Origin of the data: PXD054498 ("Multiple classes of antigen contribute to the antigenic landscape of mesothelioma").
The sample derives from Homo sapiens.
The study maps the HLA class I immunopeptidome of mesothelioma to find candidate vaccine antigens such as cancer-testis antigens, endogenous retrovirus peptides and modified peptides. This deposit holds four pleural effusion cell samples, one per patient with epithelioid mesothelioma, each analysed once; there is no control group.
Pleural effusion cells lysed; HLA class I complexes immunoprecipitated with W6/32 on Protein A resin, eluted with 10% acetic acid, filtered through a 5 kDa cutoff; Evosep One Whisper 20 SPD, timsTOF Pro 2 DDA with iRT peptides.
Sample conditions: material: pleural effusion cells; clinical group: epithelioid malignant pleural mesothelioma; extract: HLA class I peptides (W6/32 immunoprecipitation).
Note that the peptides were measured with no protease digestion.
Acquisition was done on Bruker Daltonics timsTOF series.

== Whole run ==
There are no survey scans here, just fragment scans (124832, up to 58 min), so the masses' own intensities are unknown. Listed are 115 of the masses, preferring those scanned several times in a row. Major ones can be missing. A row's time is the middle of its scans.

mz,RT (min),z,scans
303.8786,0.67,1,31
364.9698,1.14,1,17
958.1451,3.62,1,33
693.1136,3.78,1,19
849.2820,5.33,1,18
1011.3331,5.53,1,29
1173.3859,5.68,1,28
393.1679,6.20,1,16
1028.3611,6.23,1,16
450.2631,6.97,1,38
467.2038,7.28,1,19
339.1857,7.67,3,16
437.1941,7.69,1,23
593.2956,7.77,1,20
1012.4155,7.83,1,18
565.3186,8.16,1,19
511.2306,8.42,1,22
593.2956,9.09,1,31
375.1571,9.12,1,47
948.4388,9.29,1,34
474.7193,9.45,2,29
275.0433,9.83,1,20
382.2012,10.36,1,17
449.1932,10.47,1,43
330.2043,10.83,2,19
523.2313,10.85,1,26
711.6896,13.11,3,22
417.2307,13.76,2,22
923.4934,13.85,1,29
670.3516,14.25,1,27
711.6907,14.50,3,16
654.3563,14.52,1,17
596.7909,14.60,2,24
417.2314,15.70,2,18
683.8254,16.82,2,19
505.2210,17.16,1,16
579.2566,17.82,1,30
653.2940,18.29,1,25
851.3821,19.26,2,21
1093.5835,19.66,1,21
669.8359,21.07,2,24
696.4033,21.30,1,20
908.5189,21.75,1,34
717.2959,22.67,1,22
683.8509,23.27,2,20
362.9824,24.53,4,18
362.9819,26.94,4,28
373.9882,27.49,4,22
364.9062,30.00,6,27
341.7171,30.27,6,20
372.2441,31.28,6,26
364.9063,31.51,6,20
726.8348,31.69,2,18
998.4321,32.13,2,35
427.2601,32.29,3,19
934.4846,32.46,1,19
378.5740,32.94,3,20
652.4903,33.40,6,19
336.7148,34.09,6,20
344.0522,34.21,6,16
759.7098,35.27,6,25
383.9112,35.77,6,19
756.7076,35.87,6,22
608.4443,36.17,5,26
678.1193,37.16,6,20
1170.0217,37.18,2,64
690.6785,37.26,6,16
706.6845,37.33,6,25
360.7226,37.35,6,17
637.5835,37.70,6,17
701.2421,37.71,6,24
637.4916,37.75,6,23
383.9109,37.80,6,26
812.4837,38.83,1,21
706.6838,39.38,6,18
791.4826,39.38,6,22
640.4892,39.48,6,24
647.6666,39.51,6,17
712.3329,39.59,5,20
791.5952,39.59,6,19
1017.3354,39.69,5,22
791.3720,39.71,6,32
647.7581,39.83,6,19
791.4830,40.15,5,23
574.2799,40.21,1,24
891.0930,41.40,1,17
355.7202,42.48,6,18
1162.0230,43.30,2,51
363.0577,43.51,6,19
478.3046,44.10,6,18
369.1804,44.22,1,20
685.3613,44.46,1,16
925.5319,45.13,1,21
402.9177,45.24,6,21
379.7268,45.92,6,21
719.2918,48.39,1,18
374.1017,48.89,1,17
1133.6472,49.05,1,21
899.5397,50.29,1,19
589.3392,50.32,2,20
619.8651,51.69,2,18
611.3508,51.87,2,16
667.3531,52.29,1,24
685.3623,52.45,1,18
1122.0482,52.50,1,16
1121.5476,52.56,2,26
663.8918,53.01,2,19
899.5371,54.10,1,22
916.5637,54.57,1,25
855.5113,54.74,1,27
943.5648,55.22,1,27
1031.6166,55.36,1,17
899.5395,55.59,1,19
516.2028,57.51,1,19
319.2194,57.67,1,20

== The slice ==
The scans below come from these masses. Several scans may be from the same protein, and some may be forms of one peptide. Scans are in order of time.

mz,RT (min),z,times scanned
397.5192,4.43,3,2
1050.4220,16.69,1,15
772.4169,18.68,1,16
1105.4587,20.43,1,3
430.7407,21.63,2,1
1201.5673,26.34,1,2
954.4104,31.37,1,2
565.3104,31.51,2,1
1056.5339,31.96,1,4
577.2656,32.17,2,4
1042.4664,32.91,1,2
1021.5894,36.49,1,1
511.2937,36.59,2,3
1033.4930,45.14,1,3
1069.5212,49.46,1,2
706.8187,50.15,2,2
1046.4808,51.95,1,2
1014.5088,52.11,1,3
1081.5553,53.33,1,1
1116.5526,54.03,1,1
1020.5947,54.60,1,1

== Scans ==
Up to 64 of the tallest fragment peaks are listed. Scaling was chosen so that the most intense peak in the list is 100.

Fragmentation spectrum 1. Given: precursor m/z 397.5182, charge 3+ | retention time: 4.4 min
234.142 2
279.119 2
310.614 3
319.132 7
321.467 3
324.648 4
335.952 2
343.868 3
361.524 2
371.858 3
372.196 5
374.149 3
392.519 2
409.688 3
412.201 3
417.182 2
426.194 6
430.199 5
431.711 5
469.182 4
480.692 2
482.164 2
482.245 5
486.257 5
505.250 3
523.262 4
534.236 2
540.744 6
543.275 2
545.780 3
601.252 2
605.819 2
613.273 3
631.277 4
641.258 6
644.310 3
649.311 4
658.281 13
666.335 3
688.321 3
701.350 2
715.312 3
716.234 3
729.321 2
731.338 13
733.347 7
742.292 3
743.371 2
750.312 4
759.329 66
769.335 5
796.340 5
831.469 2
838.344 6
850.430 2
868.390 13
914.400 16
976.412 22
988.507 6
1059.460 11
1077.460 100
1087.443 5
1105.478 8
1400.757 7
Candidate: ITDRGGGSQHY (confidence 0.98)
Ion assignments: 1077.46 = y10+ | 976.41 = y9+ | 1059.46 = y10-H2O+ | 319.13 = y2+ | 430.20 = int. TDRG | 486.26 = b4+ | 324.65 = y6++ | 505.25 = b10++ | 534.24 = y4+ | 543.28 = b5+

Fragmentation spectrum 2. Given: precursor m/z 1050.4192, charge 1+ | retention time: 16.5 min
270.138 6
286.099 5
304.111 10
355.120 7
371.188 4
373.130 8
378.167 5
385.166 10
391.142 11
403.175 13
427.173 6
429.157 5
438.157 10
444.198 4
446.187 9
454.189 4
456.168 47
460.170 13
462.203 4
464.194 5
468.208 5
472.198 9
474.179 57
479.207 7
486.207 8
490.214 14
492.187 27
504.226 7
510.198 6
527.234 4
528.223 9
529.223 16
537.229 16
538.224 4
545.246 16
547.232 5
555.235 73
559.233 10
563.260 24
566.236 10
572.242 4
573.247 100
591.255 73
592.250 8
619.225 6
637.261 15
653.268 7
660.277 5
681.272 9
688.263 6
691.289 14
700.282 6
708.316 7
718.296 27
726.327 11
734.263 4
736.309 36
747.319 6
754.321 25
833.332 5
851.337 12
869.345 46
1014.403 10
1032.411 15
Candidate: TSDSTVYDY (confidence 0.99)
Ion assignments: 573.25 = b6-H2O+ | 591.26 = b6+ | 474.18 = b5-H2O+ | 869.35 = b8+ | 736.31 = b7-H2O+ | 492.19 = b5+ | 754.32 = b7+ | 563.26 = a6+ | 1032.41 = prec-H2O+ | 460.17 = y3+ | 403.18 = int. DSTV | 851.34 = b8-H2O+ | 726.33 = a7+ | 391.14 = b4+ | 559.23 = y4+ | 304.11 = b3+ | 373.13 = b4-H2O+ | 592.25 = b6+ isotope | 479.21 = int. TVYD | 747.32 = y6+ | 464.19 = a5+ | 378.17 = int. VYD | 660.28 = y5+

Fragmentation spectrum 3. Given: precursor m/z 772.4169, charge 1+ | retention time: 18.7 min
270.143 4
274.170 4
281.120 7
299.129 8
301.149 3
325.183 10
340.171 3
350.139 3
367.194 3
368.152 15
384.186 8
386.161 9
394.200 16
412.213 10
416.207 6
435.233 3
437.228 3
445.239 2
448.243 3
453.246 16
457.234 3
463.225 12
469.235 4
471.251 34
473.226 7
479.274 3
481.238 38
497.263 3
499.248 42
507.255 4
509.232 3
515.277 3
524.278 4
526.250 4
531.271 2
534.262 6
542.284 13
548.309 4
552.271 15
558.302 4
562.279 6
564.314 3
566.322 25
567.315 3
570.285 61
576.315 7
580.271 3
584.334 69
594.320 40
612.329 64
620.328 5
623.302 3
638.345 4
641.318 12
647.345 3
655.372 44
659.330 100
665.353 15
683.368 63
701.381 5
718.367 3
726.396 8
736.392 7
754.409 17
Candidate: LPGGSSLAA (confidence 0.99)
Ion assignments: 659.33 = y8+ | 584.33 = a7+ | 612.33 = b7+ | 683.37 = b8+ | 655.37 = a8+ | 499.25 = b6+ | 594.32 = b7-H2O+ | 481.24 = b6-H2O+ | 471.25 = a6+ | 754.41 = prec-H2O+ | 394.20 = b5-H2O+ | 665.35 = b8-H2O+ | 641.32 = y8-H2O+ | 325.18 = b4+ | 412.21 = b5+ | 386.16 = int. PGGSS | 299.13 = int. PGGS | 562.28 = y7+ | 274.17 = y3+ | 448.24 = y5+

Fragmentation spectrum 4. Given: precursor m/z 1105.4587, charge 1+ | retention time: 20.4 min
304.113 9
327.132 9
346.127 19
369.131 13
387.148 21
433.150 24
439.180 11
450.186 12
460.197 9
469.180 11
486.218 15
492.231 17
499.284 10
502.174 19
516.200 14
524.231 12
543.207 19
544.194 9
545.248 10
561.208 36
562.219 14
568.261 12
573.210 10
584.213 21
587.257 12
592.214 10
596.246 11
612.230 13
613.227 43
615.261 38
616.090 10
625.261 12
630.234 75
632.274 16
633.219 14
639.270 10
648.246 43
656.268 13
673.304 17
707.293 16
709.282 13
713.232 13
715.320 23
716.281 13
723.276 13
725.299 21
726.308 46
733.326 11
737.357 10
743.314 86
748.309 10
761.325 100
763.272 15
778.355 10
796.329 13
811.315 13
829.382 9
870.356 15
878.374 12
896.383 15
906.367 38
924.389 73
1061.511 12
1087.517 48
Candidate: SSEEQSLYY (confidence 0.99)
Ion assignments: 761.33 = b7+ | 743.31 = b7-H2O+ | 630.23 = b6-H2O+ | 924.39 = b8+ | 648.25 = b6+ | 906.37 = b8-H2O+ | 561.21 = b5+ | 433.15 = b4+ | 387.15 = int. EEQ | 543.21 = b5-H2O+ | 346.13 = int. SEE | 673.30 = y5+ | 896.38 = a8+ | 562.22 = b5+ isotope | 656.27 = y5-NH3+ | 369.13 = int. EEQ-H2O | 733.33 = a7+ | 545.25 = y4+ | 304.11 = b3+ | 327.13 = y2-H2O+ | 544.19 = b5-NH3+

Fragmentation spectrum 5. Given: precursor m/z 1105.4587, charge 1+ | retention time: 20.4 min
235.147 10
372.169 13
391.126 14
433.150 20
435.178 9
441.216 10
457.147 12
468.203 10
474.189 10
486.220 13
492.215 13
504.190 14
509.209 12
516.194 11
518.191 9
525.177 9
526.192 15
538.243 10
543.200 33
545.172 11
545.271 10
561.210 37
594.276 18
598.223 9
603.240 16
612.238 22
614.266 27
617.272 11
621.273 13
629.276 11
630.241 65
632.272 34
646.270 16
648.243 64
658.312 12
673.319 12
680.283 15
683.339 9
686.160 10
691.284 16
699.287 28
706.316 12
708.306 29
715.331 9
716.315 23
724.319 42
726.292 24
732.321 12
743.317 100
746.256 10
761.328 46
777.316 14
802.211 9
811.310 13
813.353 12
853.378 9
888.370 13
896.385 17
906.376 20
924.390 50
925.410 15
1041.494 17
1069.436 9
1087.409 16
The same precursor as scan 4 and at about the same time. Shared peaks include that scan's b4+, b5+, b6+, b7+, b8+ and y5+.
Candidate: SSEEQSLYY (confidence 0.99)
Ion assignments: 743.32 = b7-H2O+ | 630.24 = b6-H2O+ | 648.24 = b6+ | 924.39 = b8+ | 761.33 = b7+ | 561.21 = b5+ | 543.20 = b5-H2O+ | 433.15 = b4+ | 906.38 = b8-H2O+ | 896.39 = a8+ | 673.32 = y5+ | 545.27 = y4+

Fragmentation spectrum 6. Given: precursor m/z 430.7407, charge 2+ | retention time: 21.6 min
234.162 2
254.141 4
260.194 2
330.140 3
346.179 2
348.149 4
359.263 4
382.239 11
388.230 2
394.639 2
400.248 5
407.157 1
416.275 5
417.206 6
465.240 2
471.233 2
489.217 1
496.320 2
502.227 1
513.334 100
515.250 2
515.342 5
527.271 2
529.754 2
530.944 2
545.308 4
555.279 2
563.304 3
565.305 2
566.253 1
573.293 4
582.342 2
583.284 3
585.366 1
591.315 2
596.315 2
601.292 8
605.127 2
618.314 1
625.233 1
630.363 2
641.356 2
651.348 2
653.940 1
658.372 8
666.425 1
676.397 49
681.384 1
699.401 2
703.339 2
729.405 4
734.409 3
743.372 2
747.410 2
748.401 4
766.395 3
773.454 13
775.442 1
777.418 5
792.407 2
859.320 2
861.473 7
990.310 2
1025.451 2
Candidate: SPYPGVKI (confidence 0.99)
Ion assignments: 513.33 = y5+ | 676.40 = y6+ | 773.45 = y7+ | 382.24 = int. PGVK | 601.29 = b6+ | 417.21 = int. YPGV | 416.28 = y4+ | 348.15 = b3+ | 573.29 = a6+ | 359.26 = y3+ | 330.14 = b3-H2O+ | 583.28 = b6-H2O+ | 260.19 = y2+ | 496.32 = y5-NH3+ | 502.23 = b5+

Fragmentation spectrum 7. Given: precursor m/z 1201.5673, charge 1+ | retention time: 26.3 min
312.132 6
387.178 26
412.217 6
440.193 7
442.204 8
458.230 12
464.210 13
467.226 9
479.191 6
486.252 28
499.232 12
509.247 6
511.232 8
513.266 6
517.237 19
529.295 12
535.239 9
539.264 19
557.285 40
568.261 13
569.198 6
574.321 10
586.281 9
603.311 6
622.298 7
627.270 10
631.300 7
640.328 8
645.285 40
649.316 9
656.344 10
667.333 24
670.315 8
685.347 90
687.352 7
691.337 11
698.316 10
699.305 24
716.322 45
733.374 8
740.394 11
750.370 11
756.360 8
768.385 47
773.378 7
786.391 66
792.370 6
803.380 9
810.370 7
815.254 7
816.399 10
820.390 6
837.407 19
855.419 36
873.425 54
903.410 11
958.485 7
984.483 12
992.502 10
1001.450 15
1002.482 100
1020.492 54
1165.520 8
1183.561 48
Candidate: VTEGVAQTSFY (confidence 0.99)
Ion assignments: 1002.48 = b10-H2O+ | 685.35 = b7+ | 786.39 = b8+ | 873.43 = b9+ | 1020.49 = b10+ | 1183.56 = prec-H2O+ | 768.39 = b8-H2O+ | 716.32 = y6+ | 557.29 = b6+ | 645.29 = y5+ | 855.42 = b9-H2O+ | 486.25 = b5+ | 387.18 = b4+ | 667.33 = b7-H2O+ | 699.31 = y6-NH3+ | 1001.45 = y9+ | 464.21 = int. QTSF | 529.30 = a6+ | 698.32 = y6-H2O+ | 627.27 = y5-H2O+ | 992.50 = a10+

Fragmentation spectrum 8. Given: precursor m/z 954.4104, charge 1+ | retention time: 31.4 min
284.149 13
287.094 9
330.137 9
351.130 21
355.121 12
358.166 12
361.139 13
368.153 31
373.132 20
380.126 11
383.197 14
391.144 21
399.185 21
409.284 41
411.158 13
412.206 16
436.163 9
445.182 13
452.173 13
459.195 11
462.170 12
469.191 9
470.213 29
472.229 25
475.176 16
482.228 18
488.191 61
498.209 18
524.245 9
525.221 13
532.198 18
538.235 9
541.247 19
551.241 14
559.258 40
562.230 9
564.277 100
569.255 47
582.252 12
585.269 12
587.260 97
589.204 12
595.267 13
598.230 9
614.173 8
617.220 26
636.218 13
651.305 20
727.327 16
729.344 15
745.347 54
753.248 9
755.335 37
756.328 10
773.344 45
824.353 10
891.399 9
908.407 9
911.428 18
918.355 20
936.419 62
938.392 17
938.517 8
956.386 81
Candidate: STDSPVWY (confidence 0.99)
Ion assignments: 564.28 = y4+ | 587.26 = b6+ | 936.42 = prec-H2O+ | 488.19 = b5+ | 745.35 = a7+ | 569.26 = b6-H2O+ | 773.34 = b7+ | 559.26 = a6+ | 755.34 = b7-H2O+ | 368.15 = y2+ | 391.14 = b4+ | 399.19 = int. DSPV | 373.13 = b4-H2O+ | 651.31 = y5+ | 383.20 = int. PVW | 756.33 = b7-H2O+ isotope

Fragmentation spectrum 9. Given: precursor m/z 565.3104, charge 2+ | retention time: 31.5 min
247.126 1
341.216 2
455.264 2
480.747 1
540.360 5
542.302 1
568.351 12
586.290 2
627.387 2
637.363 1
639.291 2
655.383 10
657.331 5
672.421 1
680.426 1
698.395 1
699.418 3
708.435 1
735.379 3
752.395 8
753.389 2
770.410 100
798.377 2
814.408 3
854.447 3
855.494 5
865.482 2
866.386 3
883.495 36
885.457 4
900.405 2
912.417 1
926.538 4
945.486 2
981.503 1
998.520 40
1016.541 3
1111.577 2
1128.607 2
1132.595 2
Candidate: LARNLSDIDL (confidence 0.99)
Ion assignments: 770.41 = b7+ | 998.52 = b9+ | 883.50 = b8+ | 568.35 = b5+ | 655.38 = b6+ | 752.40 = b7-H2O+ | 855.49 = a8+ | 657.33 = y6-H2O+ | 540.36 = a5+ | 1016.54 = y9+ | 945.49 = y8+ | 455.26 = b4+ | 865.48 = b8-H2O+ | 627.39 = a6+ | 753.39 = b7-NH3+ | 637.36 = b6-H2O+ | 247.13 = y2+ | 981.50 = b9-NH3+

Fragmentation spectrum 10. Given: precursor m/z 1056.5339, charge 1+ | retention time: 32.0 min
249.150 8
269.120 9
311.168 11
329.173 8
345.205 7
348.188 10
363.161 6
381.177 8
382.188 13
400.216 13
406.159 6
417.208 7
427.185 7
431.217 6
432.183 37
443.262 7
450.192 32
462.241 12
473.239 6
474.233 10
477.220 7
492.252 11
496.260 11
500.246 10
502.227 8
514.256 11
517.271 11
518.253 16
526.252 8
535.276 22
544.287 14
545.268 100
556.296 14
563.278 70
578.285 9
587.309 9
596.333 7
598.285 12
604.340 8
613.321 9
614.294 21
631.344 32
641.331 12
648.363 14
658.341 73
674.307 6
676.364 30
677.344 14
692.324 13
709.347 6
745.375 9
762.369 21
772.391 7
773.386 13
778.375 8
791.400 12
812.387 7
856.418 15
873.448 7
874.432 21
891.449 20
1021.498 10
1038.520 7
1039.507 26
Candidate: IYANTINTF (confidence 0.99)
Ion assignments: 545.27 = b5-H2O+ | 658.34 = b6-H2O+ | 563.28 = b5+ | 450.19 = int. YANT | 676.36 = b6+ | 1039.51 = prec-NH3+ | 535.28 = a5+ | 874.43 = b8-NH3+ | 762.37 = y7-H2O+ | 891.45 = b8+ | 648.36 = a6+ | 773.39 = b7-NH3+ | 692.32 = y6-NH3+ | 400.22 = int. ANTI | 462.24 = b4+ | 348.19 = b3+ | 578.29 = y5-NH3+ | 381.18 = y3+ | 772.39 = b7-H2O+ | 873.45 = b8-H2O+ | 1038.52 = prec-H2O+ | 363.16 = y3-H2O+ | 709.35 = y6+

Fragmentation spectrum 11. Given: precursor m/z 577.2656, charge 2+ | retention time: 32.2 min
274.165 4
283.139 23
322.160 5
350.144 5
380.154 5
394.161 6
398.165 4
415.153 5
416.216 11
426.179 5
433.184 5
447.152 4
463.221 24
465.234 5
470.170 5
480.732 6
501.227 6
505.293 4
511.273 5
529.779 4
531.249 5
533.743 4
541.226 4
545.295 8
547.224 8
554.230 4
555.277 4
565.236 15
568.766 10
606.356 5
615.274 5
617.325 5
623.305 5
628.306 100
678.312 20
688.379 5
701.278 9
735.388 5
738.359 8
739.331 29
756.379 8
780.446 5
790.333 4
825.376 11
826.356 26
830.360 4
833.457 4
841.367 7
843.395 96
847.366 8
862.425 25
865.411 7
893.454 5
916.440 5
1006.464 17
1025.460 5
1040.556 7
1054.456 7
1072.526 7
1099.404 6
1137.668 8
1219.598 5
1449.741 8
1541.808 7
Candidate: FYSQPDHLF (confidence 0.99)
Ion assignments: 628.31 = y5+ | 843.40 = y7+ | 739.33 = y6-NH3+ | 826.36 = y7-NH3+ | 463.22 = int. PDHL | 283.14 = a2+ | 1006.46 = y8+ | 416.22 = y3+ | 825.38 = y7-H2O+ | 568.77 = prec-NH3++ | 756.38 = y6+ | 738.36 = y6-H2O+ | 623.31 = b5+ | 350.14 = int. PDH | 380.15 = b3-H2O+ | 531.25 = y4+ | 398.17 = b3+

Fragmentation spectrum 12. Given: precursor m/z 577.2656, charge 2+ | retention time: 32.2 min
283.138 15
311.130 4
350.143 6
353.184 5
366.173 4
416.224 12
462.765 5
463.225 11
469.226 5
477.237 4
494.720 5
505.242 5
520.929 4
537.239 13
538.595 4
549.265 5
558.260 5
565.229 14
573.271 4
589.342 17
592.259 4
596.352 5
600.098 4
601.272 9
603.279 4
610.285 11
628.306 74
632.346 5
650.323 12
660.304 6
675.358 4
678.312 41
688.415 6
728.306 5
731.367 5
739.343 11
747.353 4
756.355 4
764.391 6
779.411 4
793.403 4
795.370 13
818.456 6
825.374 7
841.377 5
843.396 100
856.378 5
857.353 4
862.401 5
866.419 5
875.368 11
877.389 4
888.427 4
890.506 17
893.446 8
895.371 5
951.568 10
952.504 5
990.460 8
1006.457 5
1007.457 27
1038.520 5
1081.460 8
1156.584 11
The same precursor as scan 11 and at about the same time. Shared peaks include scan 11's y3+, y5+, y7+ and y8+.
Candidate: FYSQPDHLF (confidence 0.99)
Ion assignments: 843.40 = y7+ | 628.31 = y5+ | 283.14 = a2+ | 416.22 = y3+ | 610.29 = y5-H2O+ | 739.34 = y6-NH3+ | 875.37 = b7+ | 463.23 = int. PDHL | 825.37 = y7-H2O+ | 350.14 = int. PDH | 1006.46 = y8+ | 494.72 = b8++ | 756.36 = y6+ | 857.35 = b7-H2O+ | 366.17 = int. DHL | 311.13 = b2+

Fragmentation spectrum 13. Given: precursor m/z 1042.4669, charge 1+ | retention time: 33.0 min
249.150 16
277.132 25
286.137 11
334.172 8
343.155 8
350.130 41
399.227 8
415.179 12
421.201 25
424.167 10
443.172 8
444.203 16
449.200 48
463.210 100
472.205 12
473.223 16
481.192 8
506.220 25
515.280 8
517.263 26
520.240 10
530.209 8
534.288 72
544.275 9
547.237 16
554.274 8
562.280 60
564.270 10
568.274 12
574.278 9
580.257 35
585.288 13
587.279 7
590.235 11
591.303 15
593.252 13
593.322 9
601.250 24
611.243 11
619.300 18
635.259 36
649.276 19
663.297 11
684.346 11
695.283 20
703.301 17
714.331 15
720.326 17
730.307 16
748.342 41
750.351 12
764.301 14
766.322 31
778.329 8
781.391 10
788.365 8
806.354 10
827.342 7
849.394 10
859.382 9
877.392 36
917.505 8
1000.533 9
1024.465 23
Candidate: IYADVGEEF (confidence 0.99)
Ion assignments: 463.21 = b4+ | 534.29 = a5+ | 562.28 = b5+ | 449.20 = int. YADV | 748.34 = b7+ | 350.13 = int. YAD | 877.39 = b8+ | 580.26 = y5+ | 766.32 = y7+ | 1024.47 = prec-H2O+ | 695.28 = y6+ | 619.30 = b6+ | 249.15 = a2+ | 591.30 = a6+ | 415.18 = int. VGEE | 286.14 = int. ADV | 849.39 = a8+ | 424.17 = y3+ | 859.38 = b8-H2O+ | 544.28 = b5-H2O+ | 343.16 = int. ADVG | 481.19 = y4+

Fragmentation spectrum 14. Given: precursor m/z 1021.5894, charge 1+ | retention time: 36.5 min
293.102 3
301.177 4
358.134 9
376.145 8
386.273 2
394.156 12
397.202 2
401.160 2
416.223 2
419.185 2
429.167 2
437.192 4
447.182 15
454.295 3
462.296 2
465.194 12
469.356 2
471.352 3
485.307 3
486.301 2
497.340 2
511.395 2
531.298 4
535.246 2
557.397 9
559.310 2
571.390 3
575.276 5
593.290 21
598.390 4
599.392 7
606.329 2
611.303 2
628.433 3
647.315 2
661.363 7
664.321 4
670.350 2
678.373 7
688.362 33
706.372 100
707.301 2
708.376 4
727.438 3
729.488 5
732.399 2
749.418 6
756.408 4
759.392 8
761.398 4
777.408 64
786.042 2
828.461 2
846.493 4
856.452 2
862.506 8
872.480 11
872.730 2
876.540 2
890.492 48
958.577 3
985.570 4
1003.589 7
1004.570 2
Candidate: EYTAKIALL (confidence 0.99)
Ion assignments: 706.37 = b6+ | 777.41 = b7+ | 890.49 = b8+ | 688.36 = b6-H2O+ | 593.29 = b5+ | 447.18 = b4-H2O+ | 394.16 = b3+ | 465.19 = b4+ | 872.48 = b8-H2O+ | 557.40 = y5+ | 759.39 = b7-H2O+ | 862.51 = a8+ | 678.37 = a6+ | 749.42 = a7+ | 575.28 = b5-H2O+ | 729.49 = y7+ | 628.43 = y6+

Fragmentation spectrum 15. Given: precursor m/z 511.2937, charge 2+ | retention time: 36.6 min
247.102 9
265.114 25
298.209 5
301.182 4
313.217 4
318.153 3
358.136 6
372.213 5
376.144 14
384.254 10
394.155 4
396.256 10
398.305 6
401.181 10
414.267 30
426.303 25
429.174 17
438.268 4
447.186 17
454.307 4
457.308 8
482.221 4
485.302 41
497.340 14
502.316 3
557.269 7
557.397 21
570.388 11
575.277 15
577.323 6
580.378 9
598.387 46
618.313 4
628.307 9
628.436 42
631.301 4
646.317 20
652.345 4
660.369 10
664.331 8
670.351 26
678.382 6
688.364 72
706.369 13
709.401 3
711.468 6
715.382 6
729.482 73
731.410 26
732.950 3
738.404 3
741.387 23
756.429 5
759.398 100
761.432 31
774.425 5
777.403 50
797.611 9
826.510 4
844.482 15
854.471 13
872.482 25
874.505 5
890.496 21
The same neutral mass as scan 14, in a different charge state and at about the same time. Shared peaks include that scan's b3+, b6+, b7+, b8+, y5+, y6+ and y7+.
Candidate: EYTAKIALL (confidence 0.99)
Ion assignments: 759.40 = b7-H2O+ | 729.48 = y7+ | 688.36 = b6-H2O+ | 777.40 = b7+ | 628.44 = y6+ | 414.27 = int. TAKI | 426.30 = int. KIAL | 872.48 = b8-H2O+ | 265.11 = a2+ | 557.40 = y5+ | 890.50 = b8+ | 447.19 = b4-H2O+ | 575.28 = b5-H2O+ | 376.14 = b3-H2O+ | 706.37 = b6+ | 384.25 = int. AKIA | 678.38 = a6+ | 711.47 = y7-H2O+ | 298.21 = y3-H2O+ | 394.16 = b3+ | 301.18 = int. TAK | 438.27 = y8-NH3++ | 313.22 = int. AKI

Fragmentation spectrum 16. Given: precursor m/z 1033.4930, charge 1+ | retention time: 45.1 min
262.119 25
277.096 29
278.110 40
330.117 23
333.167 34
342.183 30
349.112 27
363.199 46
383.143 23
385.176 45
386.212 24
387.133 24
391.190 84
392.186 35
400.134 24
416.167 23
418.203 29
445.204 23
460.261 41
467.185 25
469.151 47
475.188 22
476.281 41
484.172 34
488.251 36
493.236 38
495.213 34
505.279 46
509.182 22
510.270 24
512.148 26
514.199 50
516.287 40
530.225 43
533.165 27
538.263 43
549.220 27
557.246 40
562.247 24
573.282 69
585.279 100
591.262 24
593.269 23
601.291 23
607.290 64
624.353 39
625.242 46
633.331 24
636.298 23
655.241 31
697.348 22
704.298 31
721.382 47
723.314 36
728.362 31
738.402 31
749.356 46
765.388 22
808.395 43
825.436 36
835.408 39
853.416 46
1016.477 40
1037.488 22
Candidate: YGGLIFNSY (confidence 0.99)
Ion assignments: 391.19 = b4+ | 363.20 = a4+ | 853.42 = y8-NH3+ | 530.23 = y4+ | 278.11 = b3+ | 1016.48 = prec-NH3+ | 835.41 = b8-NH3+ | 738.40 = y6-H2O+ | 633.33 = b6-H2O+ | 383.14 = y3+ | 765.39 = b7+

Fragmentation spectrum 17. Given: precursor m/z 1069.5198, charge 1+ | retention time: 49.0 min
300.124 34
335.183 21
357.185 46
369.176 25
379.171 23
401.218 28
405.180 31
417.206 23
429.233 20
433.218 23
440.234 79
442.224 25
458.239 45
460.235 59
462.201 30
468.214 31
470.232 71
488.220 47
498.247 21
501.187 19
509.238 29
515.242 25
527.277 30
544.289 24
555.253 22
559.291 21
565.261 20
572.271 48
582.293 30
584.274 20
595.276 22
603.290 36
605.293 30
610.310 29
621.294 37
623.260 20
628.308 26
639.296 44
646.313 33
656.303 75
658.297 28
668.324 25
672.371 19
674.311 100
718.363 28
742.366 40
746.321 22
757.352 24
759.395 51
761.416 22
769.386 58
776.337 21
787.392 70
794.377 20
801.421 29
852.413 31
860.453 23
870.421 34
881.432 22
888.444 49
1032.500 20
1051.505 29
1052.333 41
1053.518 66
Candidate: TSEIGWLTY (confidence 0.99)
Ion assignments: 674.31 = b6+ | 656.30 = b6-H2O+ | 470.23 = b5-H2O+ | 787.39 = b7+ | 460.24 = a5+ | 769.39 = b7-H2O+ | 759.40 = a7+ | 888.44 = b8+ | 488.22 = b5+ | 357.19 = int. IGW | 458.24 = int. GWLT | 639.30 = y5+ | 621.29 = y5-H2O+ | 870.42 = b8-H2O+ | 646.31 = a6+ | 582.29 = y4+ | 1051.51 = prec-H2O+ | 401.22 = int. WLT | 860.45 = a8+ | 881.43 = y7+

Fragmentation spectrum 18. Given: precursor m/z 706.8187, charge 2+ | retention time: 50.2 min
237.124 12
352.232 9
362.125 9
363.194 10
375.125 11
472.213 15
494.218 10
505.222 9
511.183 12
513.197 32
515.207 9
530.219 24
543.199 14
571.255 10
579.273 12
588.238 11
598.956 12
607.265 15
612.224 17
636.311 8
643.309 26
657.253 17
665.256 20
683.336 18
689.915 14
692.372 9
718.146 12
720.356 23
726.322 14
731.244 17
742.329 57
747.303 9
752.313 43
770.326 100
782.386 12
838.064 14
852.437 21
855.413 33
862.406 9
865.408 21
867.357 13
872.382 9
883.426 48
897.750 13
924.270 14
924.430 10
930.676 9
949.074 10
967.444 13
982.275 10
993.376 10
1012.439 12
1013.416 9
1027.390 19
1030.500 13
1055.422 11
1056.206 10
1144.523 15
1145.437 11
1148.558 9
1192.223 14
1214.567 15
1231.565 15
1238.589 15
Against scan 16, this peptide measures about 379.14 Da heavier. The peaks in common include that scan's y4+. Moved by the same mass: scan 16's b3+ to 657.25 (b6+ here), b4+ to 770.33 (b7+ here), b7+ to 1144.52 (b10+ here).
Candidate: YTDYGGLIFNSY (confidence 0.99)
Ion assignments: 770.33 = b7+ | 883.43 = b8+ | 752.31 = b7-H2O+ | 513.20 = y4-NH3+ | 643.31 = y5+ | 530.22 = y4+ | 852.44 = y8-H2O+ | 865.41 = b8-H2O+ | 657.25 = b6+ | 1214.57 = b11-NH3+ | 1144.52 = b10+ | 1231.57 = b11+ | 543.20 = b4+ | 1030.50 = b9+ | 1012.44 = b9-H2O+ | 237.12 = a2+ | 515.21 = a4+ | 1148.56 = y10+ | 362.13 = b3-H2O+

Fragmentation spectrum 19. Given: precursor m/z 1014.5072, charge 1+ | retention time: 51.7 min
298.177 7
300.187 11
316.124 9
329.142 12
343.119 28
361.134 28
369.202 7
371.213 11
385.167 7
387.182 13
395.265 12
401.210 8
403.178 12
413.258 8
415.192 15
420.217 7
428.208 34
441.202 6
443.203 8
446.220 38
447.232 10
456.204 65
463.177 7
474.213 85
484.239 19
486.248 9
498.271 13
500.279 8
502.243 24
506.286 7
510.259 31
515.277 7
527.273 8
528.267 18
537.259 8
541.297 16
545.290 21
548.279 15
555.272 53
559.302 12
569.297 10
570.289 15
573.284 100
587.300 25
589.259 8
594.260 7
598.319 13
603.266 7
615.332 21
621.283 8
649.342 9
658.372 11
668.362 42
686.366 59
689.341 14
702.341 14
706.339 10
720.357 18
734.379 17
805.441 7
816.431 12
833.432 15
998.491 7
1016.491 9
Candidate: ASDSIVLFY (confidence 0.99)
Ion assignments: 573.28 = b6+ | 474.21 = b5+ | 456.20 = b5-H2O+ | 686.37 = b7+ | 555.27 = b6-H2O+ | 668.36 = b7-H2O+ | 446.22 = a5+ | 361.13 = b4+ | 343.12 = b4-H2O+ | 545.29 = a6+ | 541.30 = y4+ | 833.43 = b8+ | 329.14 = y2+ | 403.18 = int. SDSI | 658.37 = a7+ | 300.19 = int. SIV | 805.44 = a8+

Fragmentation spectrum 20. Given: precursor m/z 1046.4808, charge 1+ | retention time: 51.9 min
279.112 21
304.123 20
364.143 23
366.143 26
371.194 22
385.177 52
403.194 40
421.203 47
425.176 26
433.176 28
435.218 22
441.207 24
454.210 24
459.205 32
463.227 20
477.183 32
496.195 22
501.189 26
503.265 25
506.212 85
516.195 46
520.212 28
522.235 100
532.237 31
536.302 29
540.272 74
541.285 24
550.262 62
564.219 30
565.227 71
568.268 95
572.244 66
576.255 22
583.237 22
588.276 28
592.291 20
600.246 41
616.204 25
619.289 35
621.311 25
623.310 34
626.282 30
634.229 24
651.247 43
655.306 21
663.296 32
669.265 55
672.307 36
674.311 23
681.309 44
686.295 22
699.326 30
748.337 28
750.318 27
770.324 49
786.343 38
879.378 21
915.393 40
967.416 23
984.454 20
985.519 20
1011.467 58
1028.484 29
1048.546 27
Candidate: FVSSFMSEL (confidence 0.99)
Ion assignments: 568.27 = b5+ | 540.27 = a5+ | 550.26 = b5-H2O+ | 421.20 = b4+ | 681.31 = b6-H2O+ | 403.19 = b4-H2O+ | 915.39 = b8+ | 786.34 = b7+ | 699.33 = b6+ | 626.28 = y5+ | 1028.48 = prec-H2O+ | 366.14 = int. SFM | 541.29 = a5+ isotope

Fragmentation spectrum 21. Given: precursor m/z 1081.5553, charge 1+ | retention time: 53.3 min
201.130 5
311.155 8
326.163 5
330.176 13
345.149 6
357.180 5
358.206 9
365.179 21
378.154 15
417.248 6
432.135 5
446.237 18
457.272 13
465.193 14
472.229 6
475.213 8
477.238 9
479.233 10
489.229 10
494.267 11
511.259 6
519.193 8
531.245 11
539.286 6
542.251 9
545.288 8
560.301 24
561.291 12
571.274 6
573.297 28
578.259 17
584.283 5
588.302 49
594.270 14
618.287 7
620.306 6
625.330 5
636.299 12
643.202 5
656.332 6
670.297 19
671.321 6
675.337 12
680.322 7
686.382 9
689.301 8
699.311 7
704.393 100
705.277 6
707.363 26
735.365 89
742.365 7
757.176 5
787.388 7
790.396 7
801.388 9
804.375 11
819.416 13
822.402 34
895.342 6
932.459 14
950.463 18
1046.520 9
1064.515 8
Candidate: VYDPLFSQL (confidence 0.99)
Ion assignments: 704.39 = y6+ | 735.37 = b6+ | 588.30 = b5+ | 822.40 = b7+ | 573.30 = int. PLFSQ | 707.36 = a6+ | 560.30 = a5+ | 950.46 = b8+ | 378.15 = b3+ | 932.46 = b8-H2O+ | 819.42 = y7+ | 804.38 = b7-H2O+ | 494.27 = y4+ | 489.23 = int. YDPL | 477.24 = y4-NH3+ | 801.39 = y7-H2O+ | 686.38 = y6-H2O+ | 358.21 = int. PLF | 1064.52 = prec-NH3+ | 475.21 = b4+ | 326.16 = int. DPL

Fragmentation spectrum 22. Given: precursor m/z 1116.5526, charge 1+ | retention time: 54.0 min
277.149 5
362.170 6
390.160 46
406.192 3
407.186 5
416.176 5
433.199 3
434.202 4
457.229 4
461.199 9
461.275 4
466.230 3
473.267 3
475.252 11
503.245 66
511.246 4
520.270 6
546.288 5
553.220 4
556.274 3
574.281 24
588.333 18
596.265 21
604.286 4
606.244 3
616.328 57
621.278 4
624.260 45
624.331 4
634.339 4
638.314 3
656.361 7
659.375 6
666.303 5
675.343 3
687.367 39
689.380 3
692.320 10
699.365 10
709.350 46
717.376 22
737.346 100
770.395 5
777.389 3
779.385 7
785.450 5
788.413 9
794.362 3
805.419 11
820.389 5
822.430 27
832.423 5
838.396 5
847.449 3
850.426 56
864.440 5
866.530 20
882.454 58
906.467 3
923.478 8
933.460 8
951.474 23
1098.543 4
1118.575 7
Candidate: AYPEYLITF (confidence 0.99)
Ion assignments: 737.35 = b6+ | 503.25 = int. PEYL | 882.45 = y7+ | 616.33 = int. PEYLI | 850.43 = b7+ | 709.35 = a6+ | 390.16 = int. YPE | 624.26 = b5+ | 822.43 = a7+ | 951.47 = b8+ | 717.38 = int. PEYLIT | 596.27 = a5+ | 461.20 = b4+ | 933.46 = b8-H2O+ | 923.48 = a8+ | 656.36 = y5+ | 832.42 = b7-H2O+ | 864.44 = y7-H2O+ | 553.22 = int. YPEY | 1098.54 = prec-H2O+ | 406.19 = int. EYL | 433.20 = a4+

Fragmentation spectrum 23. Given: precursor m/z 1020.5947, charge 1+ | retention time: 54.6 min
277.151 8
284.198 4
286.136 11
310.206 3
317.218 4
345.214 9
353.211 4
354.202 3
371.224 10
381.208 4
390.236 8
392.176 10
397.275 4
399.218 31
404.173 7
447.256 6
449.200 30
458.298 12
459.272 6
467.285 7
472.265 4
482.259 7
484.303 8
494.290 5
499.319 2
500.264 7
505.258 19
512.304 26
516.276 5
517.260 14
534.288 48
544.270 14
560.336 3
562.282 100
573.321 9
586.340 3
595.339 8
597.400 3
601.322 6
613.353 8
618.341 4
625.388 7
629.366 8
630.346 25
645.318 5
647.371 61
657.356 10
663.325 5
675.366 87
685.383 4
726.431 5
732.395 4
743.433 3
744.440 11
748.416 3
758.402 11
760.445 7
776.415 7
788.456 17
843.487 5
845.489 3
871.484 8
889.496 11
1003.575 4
Candidate: IYLDGIITI (confidence 0.98)
Ion assignments: 562.28 = b5+ | 675.37 = b6+ | 647.37 = a6+ | 534.29 = a5+ | 399.22 = int. LDGI | 449.20 = int. YLDG | 505.26 = b4+ | 788.46 = b7+ | 544.27 = b5-H2O+ | 286.14 = int. LDG | 889.50 = b8+ | 744.44 = y7+ | 657.36 = b6-H2O+ | 392.18 = int. YLD | 277.15 = b2+ | 613.35 = y6-H2O+ | 390.24 = b3+ | 871.48 = b8-H2O+ | 760.45 = a7+ | 726.43 = y7-H2O+ | 1003.58 = prec-NH3+ | 284.20 = int. GII

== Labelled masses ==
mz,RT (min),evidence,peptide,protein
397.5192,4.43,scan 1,ITDRGGGSQHY,SLTM
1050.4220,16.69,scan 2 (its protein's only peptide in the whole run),TSDSTVYDY,COX7A2L (rests on one peptide)
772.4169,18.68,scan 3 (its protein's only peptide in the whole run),LPGGSSLAA,HLA-DRB3 (rests on one peptide)
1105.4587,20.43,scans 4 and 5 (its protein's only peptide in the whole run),SSEEQSLYY,GREB1L (rests on one peptide)
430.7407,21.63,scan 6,SPYPGVKI,KDR
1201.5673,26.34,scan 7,VTEGVAQTSFY,HLA-DOA
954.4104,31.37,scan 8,STDSPVWY,ZMYM2
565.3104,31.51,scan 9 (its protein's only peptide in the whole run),LARNLSDIDL,TOMM6 (rests on one peptide)
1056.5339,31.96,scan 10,IYANTINTF,EFEMP1
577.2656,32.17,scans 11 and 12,FYSQPDHLF,HLA-DOA
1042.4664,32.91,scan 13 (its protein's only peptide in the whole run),IYADVGEEF,CPSF6 (rests on one peptide)
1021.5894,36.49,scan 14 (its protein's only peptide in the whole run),EYTAKIALL,EZR (rests on one peptide)
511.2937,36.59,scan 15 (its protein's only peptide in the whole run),EYTAKIALL,EZR (rests on one peptide)
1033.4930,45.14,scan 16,YGGLIFNSY,MT-CO2
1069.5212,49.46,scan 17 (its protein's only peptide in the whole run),TSEIGWLTY,EPHB6 (rests on one peptide)
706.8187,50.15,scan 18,YTDYGGLIFNSY,MT-CO2
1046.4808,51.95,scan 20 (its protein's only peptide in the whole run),FVSSFMSEL,MCMBP (rests on one peptide)
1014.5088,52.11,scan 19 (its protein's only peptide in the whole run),ASDSIVLFY,TXNDC16 (rests on one peptide)
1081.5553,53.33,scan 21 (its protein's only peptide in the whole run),VYDPLFSQL,SRRD (rests on one peptide)
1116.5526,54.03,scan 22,AYPEYLITF,PARP14 (or a close relative)
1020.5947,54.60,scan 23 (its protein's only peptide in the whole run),IYLDGIITI,ZNG1E (or a close relative) (rests on one peptide)

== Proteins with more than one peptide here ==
- Scans 7, 11 and 12: 2 peptides of HLA class II histocompatibility antigen, DO alpha chain (HLA-DOA, P06340). These scans cover residues 154-171 of its 250 residues.
- Scans 16 and 18: 2 peptides of Cytochrome c oxidase subunit 2 (MT-CO2, P00403). These scans cover residues 110-121 of its 227 residues.